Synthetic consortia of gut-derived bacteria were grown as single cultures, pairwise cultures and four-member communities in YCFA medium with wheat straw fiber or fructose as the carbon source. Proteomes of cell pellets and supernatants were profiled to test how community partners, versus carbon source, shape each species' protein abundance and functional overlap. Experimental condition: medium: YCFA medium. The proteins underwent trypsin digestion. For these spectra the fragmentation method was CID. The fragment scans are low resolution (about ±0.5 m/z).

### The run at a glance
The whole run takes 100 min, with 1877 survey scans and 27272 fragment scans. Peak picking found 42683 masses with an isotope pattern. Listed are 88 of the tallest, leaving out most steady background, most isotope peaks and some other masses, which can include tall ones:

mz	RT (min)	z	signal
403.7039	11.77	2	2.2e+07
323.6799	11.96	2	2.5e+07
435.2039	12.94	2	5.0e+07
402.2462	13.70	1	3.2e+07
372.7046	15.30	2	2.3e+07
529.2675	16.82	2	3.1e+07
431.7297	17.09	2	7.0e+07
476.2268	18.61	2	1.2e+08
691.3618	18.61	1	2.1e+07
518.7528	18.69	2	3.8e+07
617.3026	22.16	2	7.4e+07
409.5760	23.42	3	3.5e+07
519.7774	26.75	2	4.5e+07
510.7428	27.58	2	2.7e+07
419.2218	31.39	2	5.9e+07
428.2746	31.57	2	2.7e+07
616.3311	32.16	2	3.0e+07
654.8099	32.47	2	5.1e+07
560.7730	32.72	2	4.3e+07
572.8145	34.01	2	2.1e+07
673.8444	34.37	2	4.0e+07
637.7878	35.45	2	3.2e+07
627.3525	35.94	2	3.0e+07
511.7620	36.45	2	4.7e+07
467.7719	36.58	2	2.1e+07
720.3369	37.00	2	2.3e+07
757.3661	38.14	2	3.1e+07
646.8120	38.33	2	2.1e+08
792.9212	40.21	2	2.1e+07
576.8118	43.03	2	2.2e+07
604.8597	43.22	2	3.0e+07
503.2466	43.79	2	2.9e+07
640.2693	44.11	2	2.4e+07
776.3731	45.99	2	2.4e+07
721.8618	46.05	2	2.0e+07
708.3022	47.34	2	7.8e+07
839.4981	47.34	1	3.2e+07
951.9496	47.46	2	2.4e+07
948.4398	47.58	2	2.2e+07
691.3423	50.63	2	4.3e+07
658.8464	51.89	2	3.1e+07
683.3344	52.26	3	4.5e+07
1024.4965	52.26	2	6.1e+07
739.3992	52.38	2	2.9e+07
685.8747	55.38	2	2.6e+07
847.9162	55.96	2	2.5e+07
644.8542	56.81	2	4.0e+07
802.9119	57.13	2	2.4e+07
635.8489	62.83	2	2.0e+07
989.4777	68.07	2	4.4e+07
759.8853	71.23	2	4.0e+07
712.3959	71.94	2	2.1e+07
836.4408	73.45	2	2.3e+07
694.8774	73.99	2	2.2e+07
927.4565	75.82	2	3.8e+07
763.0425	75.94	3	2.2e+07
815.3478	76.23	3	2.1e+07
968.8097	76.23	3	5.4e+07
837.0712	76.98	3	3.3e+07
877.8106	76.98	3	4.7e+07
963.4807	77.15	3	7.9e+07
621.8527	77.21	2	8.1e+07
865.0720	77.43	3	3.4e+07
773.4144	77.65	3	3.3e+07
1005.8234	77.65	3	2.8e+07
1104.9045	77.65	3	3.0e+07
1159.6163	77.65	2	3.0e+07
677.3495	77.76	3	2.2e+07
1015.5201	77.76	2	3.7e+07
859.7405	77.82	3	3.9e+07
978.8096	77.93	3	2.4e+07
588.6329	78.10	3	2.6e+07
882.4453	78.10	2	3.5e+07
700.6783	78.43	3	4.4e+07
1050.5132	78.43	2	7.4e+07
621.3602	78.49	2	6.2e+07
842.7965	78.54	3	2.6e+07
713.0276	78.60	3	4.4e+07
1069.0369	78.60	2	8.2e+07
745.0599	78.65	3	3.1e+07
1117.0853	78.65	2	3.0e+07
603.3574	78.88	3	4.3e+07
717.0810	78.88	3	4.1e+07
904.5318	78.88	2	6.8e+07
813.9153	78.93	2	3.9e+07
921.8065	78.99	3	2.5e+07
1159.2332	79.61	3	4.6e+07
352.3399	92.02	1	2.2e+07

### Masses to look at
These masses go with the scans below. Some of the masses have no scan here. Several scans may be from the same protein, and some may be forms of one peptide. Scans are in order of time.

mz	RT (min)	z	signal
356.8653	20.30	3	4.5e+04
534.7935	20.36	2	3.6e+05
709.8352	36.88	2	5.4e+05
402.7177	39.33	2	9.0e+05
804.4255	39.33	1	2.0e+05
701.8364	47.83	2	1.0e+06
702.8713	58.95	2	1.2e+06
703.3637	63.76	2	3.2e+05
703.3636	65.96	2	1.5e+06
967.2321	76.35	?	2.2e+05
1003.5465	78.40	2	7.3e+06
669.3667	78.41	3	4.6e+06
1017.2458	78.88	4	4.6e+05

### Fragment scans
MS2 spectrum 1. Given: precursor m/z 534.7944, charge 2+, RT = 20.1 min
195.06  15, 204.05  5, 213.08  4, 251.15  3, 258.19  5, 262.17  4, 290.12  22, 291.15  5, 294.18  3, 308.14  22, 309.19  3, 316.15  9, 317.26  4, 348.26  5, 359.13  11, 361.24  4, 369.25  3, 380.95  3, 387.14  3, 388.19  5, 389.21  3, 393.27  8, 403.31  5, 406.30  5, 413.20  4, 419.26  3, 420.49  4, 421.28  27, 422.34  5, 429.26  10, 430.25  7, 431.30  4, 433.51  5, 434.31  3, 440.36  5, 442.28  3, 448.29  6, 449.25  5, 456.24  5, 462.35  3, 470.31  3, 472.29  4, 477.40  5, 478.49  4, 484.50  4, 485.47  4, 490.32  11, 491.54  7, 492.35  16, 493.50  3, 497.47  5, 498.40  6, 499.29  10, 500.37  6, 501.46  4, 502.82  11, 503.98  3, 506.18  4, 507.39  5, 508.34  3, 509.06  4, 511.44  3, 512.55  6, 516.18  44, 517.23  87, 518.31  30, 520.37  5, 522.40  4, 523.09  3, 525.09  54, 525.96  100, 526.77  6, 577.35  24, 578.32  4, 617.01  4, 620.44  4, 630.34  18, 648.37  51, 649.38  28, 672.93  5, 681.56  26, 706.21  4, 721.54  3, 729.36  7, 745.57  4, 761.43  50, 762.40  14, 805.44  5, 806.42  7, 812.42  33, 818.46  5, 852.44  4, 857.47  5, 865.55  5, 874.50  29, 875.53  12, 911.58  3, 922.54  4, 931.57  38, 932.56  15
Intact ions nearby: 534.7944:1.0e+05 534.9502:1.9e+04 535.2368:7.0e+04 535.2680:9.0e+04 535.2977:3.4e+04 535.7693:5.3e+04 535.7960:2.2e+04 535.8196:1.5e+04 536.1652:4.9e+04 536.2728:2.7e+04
Peak annotations: 348.26 is y4 | 449.25 is y5 | 520.37 is y6 | 577.35 is y7 | 648.37 is y8 | 761.43 is y9 | 874.50 is y10 | 931.57 is y11 | 195.06 is b2 | 308.14 is b3 | 421.28 is b4 | 492.35 is b5 | 620.44 is b7 | 865.55 is b10 | 922.54 is b11 | 630.34 is y8-H2O | 857.47 is y10-NH3 | 290.12 is b3-H2O | 403.31 is b4-H2O | 393.27 is a4 | 525.96 is precursor-H2O^2 | 422.34 is b4 isotope | 493.50 is b5 isotope | 578.32 is y7 isotope | 649.38 is y8 isotope | 762.40 is y9 isotope | 875.53 is y10 isotope | 932.56 is y11 isotope
Peptide candidates:
  HGLIAGATGSGK: 99%
Source protein: Helicase HerA-like C-terminal domain-containing protein (SAMN02745229_01983, A0A1M5Z3N8, Butyrivibrio fibrisolvens)

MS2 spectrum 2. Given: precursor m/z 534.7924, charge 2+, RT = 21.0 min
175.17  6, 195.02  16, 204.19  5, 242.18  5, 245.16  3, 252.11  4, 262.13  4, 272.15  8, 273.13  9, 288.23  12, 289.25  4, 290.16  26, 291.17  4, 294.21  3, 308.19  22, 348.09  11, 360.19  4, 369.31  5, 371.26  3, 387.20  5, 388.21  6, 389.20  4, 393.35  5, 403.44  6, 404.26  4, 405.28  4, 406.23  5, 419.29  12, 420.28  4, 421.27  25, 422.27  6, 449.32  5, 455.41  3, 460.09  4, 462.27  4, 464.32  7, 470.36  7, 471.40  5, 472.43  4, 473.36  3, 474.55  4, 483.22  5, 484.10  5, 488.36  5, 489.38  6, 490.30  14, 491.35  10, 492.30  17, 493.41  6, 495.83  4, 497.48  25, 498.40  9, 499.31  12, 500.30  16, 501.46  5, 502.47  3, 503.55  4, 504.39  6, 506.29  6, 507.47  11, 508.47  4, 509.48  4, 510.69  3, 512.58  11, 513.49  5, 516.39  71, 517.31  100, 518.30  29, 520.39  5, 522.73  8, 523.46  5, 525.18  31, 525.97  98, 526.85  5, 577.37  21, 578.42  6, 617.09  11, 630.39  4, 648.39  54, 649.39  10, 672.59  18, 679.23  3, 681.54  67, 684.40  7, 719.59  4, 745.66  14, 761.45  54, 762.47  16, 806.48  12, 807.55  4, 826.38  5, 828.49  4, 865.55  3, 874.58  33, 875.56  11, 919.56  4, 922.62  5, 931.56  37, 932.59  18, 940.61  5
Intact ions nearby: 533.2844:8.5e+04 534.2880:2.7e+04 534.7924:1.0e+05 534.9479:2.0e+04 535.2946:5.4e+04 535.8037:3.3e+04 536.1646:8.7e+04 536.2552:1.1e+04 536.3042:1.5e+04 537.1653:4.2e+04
The same precursor as scan 1. Recurring here: scan 1's y4, y5, y6, y7, y8, y9, y10 and y11.
Peak annotations: 204.19 is y2 | 348.09 is y4 | 449.32 is y5 | 520.39 is y6 | 577.37 is y7 | 648.39 is y8 | 761.45 is y9 | 874.58 is y10 | 931.56 is y11 | 195.02 is b2 | 308.19 is b3 | 421.27 is b4 | 492.30 is b5 | 865.55 is b10 | 922.62 is b11 | 273.13 is y3-H2O | 630.39 is y8-H2O | 290.16 is b3-H2O | 393.35 is a4 | 464.32 is a5 | 525.97 is precursor-H2O^2 | 422.27 is b4 isotope | 493.41 is b5 isotope | 578.42 is y7 isotope | 649.39 is y8 isotope | 762.47 is y9 isotope | 875.56 is y10 isotope | 932.59 is y11 isotope
Peptide candidates:
  HGLIAGATGSGK: 99%
Source protein: Helicase HerA-like C-terminal domain-containing protein (SAMN02745229_01983, A0A1M5Z3N8, Butyrivibrio fibrisolvens)

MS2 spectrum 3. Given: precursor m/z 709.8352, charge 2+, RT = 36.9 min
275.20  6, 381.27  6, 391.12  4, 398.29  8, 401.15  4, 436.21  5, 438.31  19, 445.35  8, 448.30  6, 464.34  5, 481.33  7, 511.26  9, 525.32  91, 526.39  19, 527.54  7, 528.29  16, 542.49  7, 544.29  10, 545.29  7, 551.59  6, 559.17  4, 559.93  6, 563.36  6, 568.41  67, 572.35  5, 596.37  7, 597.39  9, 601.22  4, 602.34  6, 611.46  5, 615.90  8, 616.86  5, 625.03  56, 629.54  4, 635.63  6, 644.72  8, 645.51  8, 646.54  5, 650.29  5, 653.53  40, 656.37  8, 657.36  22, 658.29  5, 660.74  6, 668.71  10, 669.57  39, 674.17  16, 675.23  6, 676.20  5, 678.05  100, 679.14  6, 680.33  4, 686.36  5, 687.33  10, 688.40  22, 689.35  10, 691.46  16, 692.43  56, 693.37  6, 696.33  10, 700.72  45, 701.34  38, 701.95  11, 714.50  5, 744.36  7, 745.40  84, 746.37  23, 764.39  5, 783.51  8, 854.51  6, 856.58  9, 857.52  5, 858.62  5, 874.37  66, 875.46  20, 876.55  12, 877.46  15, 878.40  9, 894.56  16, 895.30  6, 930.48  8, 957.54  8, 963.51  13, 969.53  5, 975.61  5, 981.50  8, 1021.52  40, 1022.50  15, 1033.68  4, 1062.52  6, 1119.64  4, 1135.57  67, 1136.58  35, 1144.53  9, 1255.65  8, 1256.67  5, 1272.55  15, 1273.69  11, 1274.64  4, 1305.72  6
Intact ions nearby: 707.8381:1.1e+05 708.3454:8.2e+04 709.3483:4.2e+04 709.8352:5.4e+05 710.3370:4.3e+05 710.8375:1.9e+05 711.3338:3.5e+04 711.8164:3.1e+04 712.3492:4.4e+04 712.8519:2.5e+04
Peak annotations: 275.20 is y2 | 438.31 is y3 | 525.32 is y4 | 688.40 is y5 | 745.40 is y6 | 874.37 is y7 | 1021.52 is y8 | 511.26 is y8^2 | 1135.57 is y9 | 568.41 is y9^2 | 625.03 is y10^2 | 1305.72 is y11 | 653.53 is y11^2 | 398.29 is b4 | 894.56 is b8 | 981.50 is b9 | 1144.53 is b10 | 1272.55 is b11 | 381.27 is b4-NH3 | 528.29 is b5-NH3 | 656.37 is b6-H2O | 657.36 is b6-NH3 | 877.46 is b8-NH3 | 963.51 is b9-H2O | 1255.65 is b11-NH3 | 700.72 is precursor-H2O^2 | 526.39 is y4 isotope | 658.29 is b6-NH3 isotope | 689.35 is y5 isotope | 746.37 is y6 isotope | 875.46 is y7 isotope | 878.40 is b8-NH3 isotope | 1022.50 is y8 isotope | 1136.58 is y9 isotope | 1256.67 is b11-NH3 isotope | 1273.69 is b11 isotope
Peptide candidates:
  LGINM[Oxidation]EGYSYQK: 99%
Source protein: Helicase HerA-like C-terminal domain-containing protein (SAMN02745229_01983, A0A1M5Z3N8, Butyrivibrio fibrisolvens)

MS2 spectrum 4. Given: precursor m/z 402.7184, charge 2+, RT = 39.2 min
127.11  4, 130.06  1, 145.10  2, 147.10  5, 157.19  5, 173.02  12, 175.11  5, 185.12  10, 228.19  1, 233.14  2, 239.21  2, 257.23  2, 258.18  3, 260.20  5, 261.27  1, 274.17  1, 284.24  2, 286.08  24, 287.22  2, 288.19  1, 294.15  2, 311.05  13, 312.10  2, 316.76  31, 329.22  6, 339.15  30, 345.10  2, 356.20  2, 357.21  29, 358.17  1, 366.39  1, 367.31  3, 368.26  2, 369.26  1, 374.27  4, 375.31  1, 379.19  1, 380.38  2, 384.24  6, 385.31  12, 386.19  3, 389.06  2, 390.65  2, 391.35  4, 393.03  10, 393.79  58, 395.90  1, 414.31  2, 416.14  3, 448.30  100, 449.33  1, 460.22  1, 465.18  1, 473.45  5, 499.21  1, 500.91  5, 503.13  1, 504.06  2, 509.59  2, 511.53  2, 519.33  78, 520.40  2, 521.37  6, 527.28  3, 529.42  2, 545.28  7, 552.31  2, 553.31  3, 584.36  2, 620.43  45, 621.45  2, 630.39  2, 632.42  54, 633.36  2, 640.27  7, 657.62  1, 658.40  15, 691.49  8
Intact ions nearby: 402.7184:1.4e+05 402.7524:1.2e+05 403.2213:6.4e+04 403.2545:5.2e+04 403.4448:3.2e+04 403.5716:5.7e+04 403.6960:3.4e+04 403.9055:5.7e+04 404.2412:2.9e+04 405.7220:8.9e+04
Peak annotations: 147.10 is y1 | 260.20 is y2 | 391.35 is y3 | 448.30 is y4 | 519.33 is y5 | 632.42 is y6 | 316.76 is y6^2 | 173.02 is b2 | 286.08 is b3 | 357.21 is b4 | 545.28 is b6 | 658.40 is b7 | 339.15 is b4-H2O | 527.28 is b6-H2O | 640.27 is b7-H2O | 145.10 is a2 | 258.18 is a3 | 329.22 is a4 | 393.79 is precursor-H2O^2 | 358.17 is b4 isotope | 449.33 is y4 isotope | 520.40 is y5 isotope | 633.36 is y6 isotope
Peptide candidates:
  GDLAGMIK: 99%
Source protein: Helicase HerA-like C-terminal domain-containing protein (SAMN02745229_01983, A0A1M5Z3N8, Butyrivibrio fibrisolvens)

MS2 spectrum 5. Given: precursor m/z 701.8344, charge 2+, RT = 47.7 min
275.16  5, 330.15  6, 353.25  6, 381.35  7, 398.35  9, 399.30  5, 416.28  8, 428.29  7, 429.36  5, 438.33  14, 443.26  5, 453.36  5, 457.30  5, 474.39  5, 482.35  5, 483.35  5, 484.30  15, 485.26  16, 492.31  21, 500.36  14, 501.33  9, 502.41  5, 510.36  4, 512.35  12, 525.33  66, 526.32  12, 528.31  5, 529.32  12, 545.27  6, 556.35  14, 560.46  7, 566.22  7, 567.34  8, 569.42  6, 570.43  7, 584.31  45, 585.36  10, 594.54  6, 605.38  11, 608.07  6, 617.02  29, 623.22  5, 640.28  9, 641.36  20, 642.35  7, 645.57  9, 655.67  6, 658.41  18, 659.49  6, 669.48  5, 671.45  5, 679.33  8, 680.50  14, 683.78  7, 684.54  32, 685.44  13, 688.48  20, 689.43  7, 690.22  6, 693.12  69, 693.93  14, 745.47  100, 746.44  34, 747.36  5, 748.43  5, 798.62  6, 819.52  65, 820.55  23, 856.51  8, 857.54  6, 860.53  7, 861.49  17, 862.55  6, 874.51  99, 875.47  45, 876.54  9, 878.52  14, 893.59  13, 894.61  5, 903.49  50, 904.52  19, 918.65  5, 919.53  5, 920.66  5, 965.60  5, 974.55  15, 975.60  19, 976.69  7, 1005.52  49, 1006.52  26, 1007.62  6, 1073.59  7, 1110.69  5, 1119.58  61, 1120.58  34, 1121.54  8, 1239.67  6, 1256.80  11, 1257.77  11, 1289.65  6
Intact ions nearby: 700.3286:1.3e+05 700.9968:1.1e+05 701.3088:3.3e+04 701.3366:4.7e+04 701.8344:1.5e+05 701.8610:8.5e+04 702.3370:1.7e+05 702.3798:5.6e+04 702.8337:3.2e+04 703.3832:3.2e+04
Against scan 3, the neutral mass is about 16.00 Da lighter. The peaks in common include scan 3's b4, y2, y3, y4, y5, y6 and y7. Moved by the same mass, divided by the ion's charge: that scan's b8 to 878.52, b9 to 965.60, y8 to 1005.52, y9 to 1119.58, y9^2 to 560.46.
Peak annotations: 275.16 is y2 | 438.33 is y3 | 525.33 is y4 | 688.48 is y5 | 745.47 is y6 | 874.51 is y7 | 1005.52 is y8 | 1119.58 is y9 | 560.46 is y9^2 | 617.02 is y10^2 | 1289.65 is y11 | 645.57 is y11^2 | 398.35 is b4 | 529.32 is b5 | 658.41 is b6 | 878.52 is b8 | 965.60 is b9 | 671.45 is y5-NH3 | 856.51 is y7-H2O | 381.35 is b4-NH3 | 512.35 is b5-NH3 | 641.36 is b6-NH3 | 860.53 is b8-H2O | 861.49 is b8-NH3 | 1239.67 is b11-NH3 | 693.12 is precursor-H2O^2 | 526.32 is y4 isotope | 642.35 is b6-NH3 isotope | 659.49 is b6 isotope | 689.43 is y5 isotope | 746.44 is y6 isotope | 862.55 is b8-NH3 isotope | 875.47 is y7 isotope | 1006.52 is y8 isotope | 1120.58 is y9 isotope
Peptide candidates:
  LGINMEGYSYQK: 99%
Source protein: Helicase HerA-like C-terminal domain-containing protein (SAMN02745229_01983, A0A1M5Z3N8, Butyrivibrio fibrisolvens)

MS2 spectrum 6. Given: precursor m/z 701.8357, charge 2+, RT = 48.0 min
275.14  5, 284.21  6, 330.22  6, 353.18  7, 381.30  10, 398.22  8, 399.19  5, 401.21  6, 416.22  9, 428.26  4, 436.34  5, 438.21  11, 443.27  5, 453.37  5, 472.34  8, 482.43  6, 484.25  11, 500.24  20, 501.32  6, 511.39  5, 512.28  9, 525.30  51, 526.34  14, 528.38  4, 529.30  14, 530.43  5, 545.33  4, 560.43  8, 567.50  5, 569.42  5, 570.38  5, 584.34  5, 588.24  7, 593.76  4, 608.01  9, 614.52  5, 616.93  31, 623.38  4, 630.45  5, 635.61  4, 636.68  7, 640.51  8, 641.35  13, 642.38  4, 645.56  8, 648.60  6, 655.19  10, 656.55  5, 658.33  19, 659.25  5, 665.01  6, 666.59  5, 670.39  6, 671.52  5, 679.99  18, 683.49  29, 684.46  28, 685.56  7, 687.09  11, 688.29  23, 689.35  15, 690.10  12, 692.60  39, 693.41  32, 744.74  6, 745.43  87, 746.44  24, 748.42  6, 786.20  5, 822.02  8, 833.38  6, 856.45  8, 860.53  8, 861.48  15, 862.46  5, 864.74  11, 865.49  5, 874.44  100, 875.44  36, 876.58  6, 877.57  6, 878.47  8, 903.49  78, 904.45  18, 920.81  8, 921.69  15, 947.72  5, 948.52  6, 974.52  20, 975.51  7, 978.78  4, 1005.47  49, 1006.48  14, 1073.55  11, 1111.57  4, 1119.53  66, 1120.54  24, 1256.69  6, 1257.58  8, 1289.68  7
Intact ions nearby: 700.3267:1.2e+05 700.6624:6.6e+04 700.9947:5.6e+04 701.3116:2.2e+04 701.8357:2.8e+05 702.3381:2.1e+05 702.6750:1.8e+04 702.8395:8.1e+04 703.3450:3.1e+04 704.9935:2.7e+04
The same precursor as scan 5 and at about the same time. The peaks in common include that scan's y6, y7, y8, y9, y9^2, y10^2, y11 and y11^2.
Peak annotations: 275.14 is y2 | 438.21 is y3 | 525.30 is y4 | 688.29 is y5 | 745.43 is y6 | 874.44 is y7 | 1005.47 is y8 | 1119.53 is y9 | 560.43 is y9^2 | 616.93 is y10^2 | 1289.68 is y11 | 645.56 is y11^2 | 284.21 is b3 | 398.22 is b4 | 529.30 is b5 | 658.33 is b6 | 878.47 is b8 | 1256.69 is b11 | 670.39 is y5-H2O | 856.45 is y7-H2O | 381.30 is b4-NH3 | 511.39 is b5-H2O | 512.28 is b5-NH3 | 641.35 is b6-NH3 | 861.48 is b8-NH3 | 948.52 is b9-NH3 | 1111.57 is b10-NH3 | 692.60 is precursor-H2O^2 | 526.34 is y4 isotope | 530.43 is b5 isotope | 642.38 is b6-NH3 isotope | 659.25 is b6 isotope | 746.44 is y6 isotope | 862.46 is b8-NH3 isotope | 875.44 is y7 isotope | 1006.48 is y8 isotope | 1120.54 is y9 isotope
Peptide candidates:
  LGINMEGYSYQK: 99%
Source protein: Helicase HerA-like C-terminal domain-containing protein (SAMN02745229_01983, A0A1M5Z3N8, Butyrivibrio fibrisolvens)

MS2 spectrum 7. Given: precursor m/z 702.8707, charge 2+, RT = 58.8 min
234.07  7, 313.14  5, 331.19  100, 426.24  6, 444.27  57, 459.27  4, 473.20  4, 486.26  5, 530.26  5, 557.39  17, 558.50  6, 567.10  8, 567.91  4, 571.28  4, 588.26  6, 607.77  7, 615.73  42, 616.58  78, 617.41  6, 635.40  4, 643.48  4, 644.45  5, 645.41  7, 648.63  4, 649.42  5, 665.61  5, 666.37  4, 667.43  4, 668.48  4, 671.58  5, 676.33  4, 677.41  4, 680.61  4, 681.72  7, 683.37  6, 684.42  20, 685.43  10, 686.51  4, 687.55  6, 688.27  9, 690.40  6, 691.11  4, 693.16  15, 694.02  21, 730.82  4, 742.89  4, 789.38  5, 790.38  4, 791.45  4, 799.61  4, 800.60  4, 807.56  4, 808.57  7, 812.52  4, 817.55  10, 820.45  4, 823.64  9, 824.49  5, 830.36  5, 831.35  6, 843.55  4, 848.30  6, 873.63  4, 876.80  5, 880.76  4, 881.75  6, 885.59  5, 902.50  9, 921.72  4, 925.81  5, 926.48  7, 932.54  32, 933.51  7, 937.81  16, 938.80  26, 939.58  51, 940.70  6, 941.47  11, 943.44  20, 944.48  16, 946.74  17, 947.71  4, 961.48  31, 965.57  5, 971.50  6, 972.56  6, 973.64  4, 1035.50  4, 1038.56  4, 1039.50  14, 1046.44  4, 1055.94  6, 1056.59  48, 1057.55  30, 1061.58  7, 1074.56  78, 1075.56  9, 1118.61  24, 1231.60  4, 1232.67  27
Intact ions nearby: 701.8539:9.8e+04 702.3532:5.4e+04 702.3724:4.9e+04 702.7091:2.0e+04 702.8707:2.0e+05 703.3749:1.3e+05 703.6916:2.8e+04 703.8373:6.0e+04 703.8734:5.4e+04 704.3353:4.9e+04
Peak annotations: 234.07 is y2 | 331.19 is y3 | 444.27 is y4 | 557.39 is y5 | 817.55 is y7 | 932.54 is y8 | 1061.58 is y9 | 1118.61 is y10 | 1232.67 is y11 | 473.20 is b5 | 588.26 is b6 | 848.30 is b8 | 961.48 is b9 | 1074.56 is b10 | 426.24 is y4-H2O | 799.61 is y7-H2O | 571.28 is b6-NH3 | 683.37 is b7-H2O | 830.36 is b8-H2O | 831.35 is b8-NH3 | 943.44 is b9-H2O | 1056.59 is b10-H2O | 694.02 is precursor-H2O^2 | 558.50 is y5 isotope | 1075.56 is b10 isotope
Peptide candidates:
  TANGEDIFLLPSK: 99%
Source protein: Helicase HerA-like C-terminal domain-containing protein (SAMN02745229_01983, A0A1M5Z3N8, Butyrivibrio fibrisolvens)

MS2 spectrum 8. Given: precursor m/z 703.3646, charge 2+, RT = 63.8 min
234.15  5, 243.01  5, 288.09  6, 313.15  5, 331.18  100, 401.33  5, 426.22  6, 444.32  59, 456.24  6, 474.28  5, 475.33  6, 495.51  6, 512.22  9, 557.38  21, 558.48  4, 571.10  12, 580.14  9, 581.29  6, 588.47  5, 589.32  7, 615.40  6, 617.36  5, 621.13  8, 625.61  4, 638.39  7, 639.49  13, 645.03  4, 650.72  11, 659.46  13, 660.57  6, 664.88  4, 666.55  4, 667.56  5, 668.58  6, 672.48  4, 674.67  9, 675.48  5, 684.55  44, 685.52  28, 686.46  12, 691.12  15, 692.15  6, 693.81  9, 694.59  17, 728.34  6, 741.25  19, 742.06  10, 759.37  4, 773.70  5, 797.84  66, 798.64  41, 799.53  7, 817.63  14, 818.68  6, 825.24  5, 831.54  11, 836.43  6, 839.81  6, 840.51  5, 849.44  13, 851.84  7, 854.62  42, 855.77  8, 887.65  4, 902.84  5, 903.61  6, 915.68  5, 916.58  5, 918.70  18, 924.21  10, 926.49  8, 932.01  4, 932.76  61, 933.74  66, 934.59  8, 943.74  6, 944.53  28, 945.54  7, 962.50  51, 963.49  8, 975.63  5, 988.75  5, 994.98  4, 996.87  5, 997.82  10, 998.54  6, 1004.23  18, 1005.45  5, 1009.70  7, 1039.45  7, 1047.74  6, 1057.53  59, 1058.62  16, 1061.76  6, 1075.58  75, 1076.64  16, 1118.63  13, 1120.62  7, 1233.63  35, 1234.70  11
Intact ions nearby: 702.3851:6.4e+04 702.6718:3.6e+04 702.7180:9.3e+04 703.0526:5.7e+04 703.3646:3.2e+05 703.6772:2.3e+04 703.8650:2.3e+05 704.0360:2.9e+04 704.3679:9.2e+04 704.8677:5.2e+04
Compared with scan 7, this peptide measures about 0.99 Da heavier. Recurring here: scan 7's y2, y3, y4, y5, y7, y8 and y10.
Peak annotations: 234.15 is y2 | 331.18 is y3 | 444.32 is y4 | 557.38 is y5 | 817.63 is y7 | 932.76 is y8 | 1118.63 is y10 | 1233.63 is y11 | 617.36 is y11^2 | 288.09 is b3 | 474.28 is b5 | 589.32 is b6 | 849.44 is b8 | 962.50 is b9 | 1075.58 is b10 | 456.24 is b5-H2O | 944.53 is b9-H2O | 1057.53 is b10-H2O | 694.59 is precursor-H2O^2 | 558.48 is y5 isotope | 818.68 is y7 isotope | 963.49 is b9 isotope | 1058.62 is b10-H2O isotope | 1076.64 is b10 isotope | 1234.70 is y11 isotope
Peptide candidates:
  TAN[Deamidated]GEDIFLLPSK: 99%
Source protein: Helicase HerA-like C-terminal domain-containing protein (SAMN02745229_01983, A0A1M5Z3N8, Butyrivibrio fibrisolvens)

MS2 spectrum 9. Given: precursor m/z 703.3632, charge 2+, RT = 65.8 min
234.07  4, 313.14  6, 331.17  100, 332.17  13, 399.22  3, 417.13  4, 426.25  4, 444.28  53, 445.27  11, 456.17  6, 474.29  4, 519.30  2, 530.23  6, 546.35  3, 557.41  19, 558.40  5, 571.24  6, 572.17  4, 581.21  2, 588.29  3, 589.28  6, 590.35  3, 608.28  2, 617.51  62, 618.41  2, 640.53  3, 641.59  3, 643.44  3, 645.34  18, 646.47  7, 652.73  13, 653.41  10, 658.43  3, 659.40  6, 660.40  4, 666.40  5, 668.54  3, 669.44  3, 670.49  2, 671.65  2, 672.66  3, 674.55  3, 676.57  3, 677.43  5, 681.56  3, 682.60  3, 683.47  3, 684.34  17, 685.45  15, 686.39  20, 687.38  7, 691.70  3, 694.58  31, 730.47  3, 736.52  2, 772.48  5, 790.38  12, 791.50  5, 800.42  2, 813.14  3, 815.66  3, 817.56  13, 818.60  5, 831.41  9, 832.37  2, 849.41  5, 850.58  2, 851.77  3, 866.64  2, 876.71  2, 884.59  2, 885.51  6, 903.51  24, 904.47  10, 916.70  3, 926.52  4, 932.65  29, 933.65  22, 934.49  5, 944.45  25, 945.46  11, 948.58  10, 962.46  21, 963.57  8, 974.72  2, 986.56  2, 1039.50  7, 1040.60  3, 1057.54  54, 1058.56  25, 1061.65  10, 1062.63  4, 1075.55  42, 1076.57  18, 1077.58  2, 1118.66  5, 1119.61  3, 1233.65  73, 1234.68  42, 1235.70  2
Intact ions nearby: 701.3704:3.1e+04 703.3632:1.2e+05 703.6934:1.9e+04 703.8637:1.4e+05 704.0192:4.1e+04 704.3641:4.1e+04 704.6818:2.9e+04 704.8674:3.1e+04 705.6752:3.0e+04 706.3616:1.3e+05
Same precursor as scan 8, but 2 min later. Shared peaks include scan 8's y3, y4, y5, y7, y8, y10, y11 and y11^2.
Peak annotations: 234.07 is y2 | 331.17 is y3 | 444.28 is y4 | 557.41 is y5 | 817.56 is y7 | 932.65 is y8 | 1061.65 is y9 | 1118.66 is y10 | 1233.65 is y11 | 617.51 is y11^2 | 652.73 is y12^2 | 474.29 is b5 | 589.28 is b6 | 849.41 is b8 | 962.46 is b9 | 1075.55 is b10 | 426.25 is y4-H2O | 686.39 is y6-H2O | 456.17 is b5-H2O | 571.24 is b6-H2O | 684.34 is b7-H2O | 831.41 is b8-H2O | 944.45 is b9-H2O | 1057.54 is b10-H2O | 694.58 is precursor-H2O^2 | 445.27 is y4 isotope | 558.40 is y5 isotope | 590.35 is b6 isotope | 818.60 is y7 isotope | 850.58 is b8 isotope | 933.65 is y8 isotope | 963.57 is b9 isotope | 1062.63 is y9 isotope | 1076.57 is b10 isotope | 1119.61 is y10 isotope | 1234.68 is y11 isotope
Peptide candidates:
  TAN[Deamidated]GEDIFLLPSK: 98%
Source protein: Helicase HerA-like C-terminal domain-containing protein (SAMN02745229_01983, A0A1M5Z3N8, Butyrivibrio fibrisolvens)

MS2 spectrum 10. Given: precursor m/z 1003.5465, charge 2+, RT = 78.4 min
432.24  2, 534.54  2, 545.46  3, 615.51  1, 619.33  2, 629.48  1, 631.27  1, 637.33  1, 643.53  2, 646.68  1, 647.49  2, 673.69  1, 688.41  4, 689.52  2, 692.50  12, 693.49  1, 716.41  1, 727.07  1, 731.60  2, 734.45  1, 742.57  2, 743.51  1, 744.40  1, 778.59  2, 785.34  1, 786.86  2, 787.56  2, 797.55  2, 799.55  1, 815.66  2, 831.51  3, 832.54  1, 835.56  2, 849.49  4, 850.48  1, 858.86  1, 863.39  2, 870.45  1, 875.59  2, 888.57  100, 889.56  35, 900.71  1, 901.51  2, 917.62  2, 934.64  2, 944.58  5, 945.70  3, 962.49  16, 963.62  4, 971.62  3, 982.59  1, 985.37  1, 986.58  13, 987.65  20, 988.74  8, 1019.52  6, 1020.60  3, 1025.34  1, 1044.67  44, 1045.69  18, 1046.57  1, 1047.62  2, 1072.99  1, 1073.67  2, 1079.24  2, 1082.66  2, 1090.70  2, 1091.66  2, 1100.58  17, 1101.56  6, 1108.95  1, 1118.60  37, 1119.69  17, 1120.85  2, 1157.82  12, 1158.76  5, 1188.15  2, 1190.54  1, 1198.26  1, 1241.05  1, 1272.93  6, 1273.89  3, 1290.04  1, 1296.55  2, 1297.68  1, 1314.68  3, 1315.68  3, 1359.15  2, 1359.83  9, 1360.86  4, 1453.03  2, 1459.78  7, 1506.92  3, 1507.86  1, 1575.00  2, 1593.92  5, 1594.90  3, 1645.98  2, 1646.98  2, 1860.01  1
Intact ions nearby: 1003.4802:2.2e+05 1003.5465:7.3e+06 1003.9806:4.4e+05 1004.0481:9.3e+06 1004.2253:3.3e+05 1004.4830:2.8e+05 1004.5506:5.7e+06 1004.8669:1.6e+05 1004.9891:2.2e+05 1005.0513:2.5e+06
Peak annotations: 432.24 is y4 | 545.46 is y5 | 692.50 is y6 | 888.57 is y8 | 987.65 is y9 | 1044.67 is y10 | 1157.82 is y11 | 1359.83 is y13 | 1506.92 is y14 | 1593.92 is y15 | 849.49 is b8 | 962.49 is b9 | 1019.52 is b10 | 1118.60 is b11 | 1314.68 is b13 | 1575.00 is b15 | 1645.98 is b16 | 831.51 is b8-H2O | 944.58 is b9-H2O | 1100.58 is b11-H2O | 1090.70 is a11 | 693.49 is y6 isotope | 832.54 is b8-H2O isotope | 850.48 is b8 isotope | 889.56 is y8 isotope | 945.70 is b9-H2O isotope | 963.62 is b9 isotope | 988.74 is y9 isotope | 1020.60 is b10 isotope | 1045.69 is y10 isotope | 1101.56 is b11-H2O isotope | 1119.69 is b11 isotope | 1158.76 is y11 isotope | 1315.68 is b13 isotope | 1360.86 is y13 isotope | 1507.86 is y14 isotope | 1594.90 is y15 isotope | 1646.98 is b16 isotope
Peptide candidates:
  VLAESFSDLGVPVFLADVK: 99%
Source protein: Helicase HerA-like C-terminal domain-containing protein (SAMN02745229_01983, A0A1M5Z3N8, Butyrivibrio fibrisolvens)

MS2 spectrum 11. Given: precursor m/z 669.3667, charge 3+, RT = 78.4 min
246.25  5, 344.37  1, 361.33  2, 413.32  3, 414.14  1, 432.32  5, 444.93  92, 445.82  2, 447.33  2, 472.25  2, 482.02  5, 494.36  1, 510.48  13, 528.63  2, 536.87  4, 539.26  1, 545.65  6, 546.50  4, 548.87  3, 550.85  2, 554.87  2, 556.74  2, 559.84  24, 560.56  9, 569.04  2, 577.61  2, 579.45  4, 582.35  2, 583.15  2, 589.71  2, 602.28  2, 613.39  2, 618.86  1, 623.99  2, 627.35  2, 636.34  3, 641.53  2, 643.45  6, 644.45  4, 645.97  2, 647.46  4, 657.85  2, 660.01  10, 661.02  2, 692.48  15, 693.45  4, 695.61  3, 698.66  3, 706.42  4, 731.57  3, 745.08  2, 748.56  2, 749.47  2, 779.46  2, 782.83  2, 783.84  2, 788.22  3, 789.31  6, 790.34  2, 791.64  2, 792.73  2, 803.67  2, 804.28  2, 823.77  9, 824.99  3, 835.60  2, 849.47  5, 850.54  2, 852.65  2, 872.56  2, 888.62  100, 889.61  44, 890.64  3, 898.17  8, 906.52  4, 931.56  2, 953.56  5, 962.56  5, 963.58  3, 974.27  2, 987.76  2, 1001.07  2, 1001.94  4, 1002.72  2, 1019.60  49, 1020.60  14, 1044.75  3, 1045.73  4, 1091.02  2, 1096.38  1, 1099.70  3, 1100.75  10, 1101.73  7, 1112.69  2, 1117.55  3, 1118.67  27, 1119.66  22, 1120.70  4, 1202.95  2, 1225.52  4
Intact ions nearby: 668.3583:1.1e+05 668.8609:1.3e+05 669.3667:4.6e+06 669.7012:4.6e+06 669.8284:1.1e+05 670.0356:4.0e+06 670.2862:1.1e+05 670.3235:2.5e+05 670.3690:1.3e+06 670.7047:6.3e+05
The same neutral mass as scan 10, in a different charge state and at about the same time. The peaks in common include that scan's b9, b10, b11, y4, y6, y8, y9 and y10.
Peak annotations: 246.25 is y2 | 361.33 is y3 | 432.32 is y4 | 692.48 is y6 | 791.64 is y7 | 888.62 is y8 | 444.93 is y8^2 | 987.76 is y9 | 1044.75 is y10 | 579.45 is y11^2 | 413.32 is b4 | 647.46 is b6 | 849.47 is b8 | 962.56 is b9 | 1019.60 is b10 | 510.48 is b10^2 | 1118.67 is b11 | 559.84 is b11^2 | 731.57 is b14^2 | 823.77 is b16^2 | 693.45 is y6 isotope | 850.54 is b8 isotope | 889.61 is y8 isotope | 963.58 is b9 isotope | 1020.60 is b10 isotope | 1119.66 is b11 isotope
Peptide candidates:
  VLAESFSDLGVPVFLADVK: 99%
Source protein: Helicase HerA-like C-terminal domain-containing protein (SAMN02745229_01983, A0A1M5Z3N8, Butyrivibrio fibrisolvens)

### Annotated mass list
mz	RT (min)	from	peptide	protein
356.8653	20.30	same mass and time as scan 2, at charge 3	HGLIAGATGSGK	Helicase HerA-like C-terminal domain-containing protein (A0A1M5Z3N8)
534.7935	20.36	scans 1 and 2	HGLIAGATGSGK	Helicase HerA-like C-terminal domain-containing protein (A0A1M5Z3N8)
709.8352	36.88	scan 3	LGINM[Oxidation]EGYSYQK	Helicase HerA-like C-terminal domain-containing protein (A0A1M5Z3N8)
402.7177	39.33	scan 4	GDLAGMIK	Helicase HerA-like C-terminal domain-containing protein (A0A1M5Z3N8)
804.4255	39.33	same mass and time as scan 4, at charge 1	GDLAGMIK	Helicase HerA-like C-terminal domain-containing protein (A0A1M5Z3N8)
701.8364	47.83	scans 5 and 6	LGINMEGYSYQK	Helicase HerA-like C-terminal domain-containing protein (A0A1M5Z3N8)
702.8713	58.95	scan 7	TANGEDIFLLPSK	Helicase HerA-like C-terminal domain-containing protein (A0A1M5Z3N8)
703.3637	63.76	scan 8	TAN[Deamidated]GEDIFLLPSK	Helicase HerA-like C-terminal domain-containing protein (A0A1M5Z3N8)
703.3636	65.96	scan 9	TAN[Deamidated]GEDIFLLPSK	Helicase HerA-like C-terminal domain-containing protein (A0A1M5Z3N8)
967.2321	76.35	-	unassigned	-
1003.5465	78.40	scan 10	VLAESFSDLGVPVFLADVK	Helicase HerA-like C-terminal domain-containing protein (A0A1M5Z3N8)
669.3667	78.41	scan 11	VLAESFSDLGVPVFLADVK	Helicase HerA-like C-terminal domain-containing protein (A0A1M5Z3N8)
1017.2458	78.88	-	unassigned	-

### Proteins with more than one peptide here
- Scans 1, 2, 3, 4, 5, 6, 7, 8, 9, 10 and 11: 5 peptides of Helicase HerA-like C-terminal domain-containing protein (SAMN02745229_01983, A0A1M5Z3N8, Butyrivibrio fibrisolvens). These scans cover residues 12-24, 28-39, 45-71 and 83-94 of its 522 residues.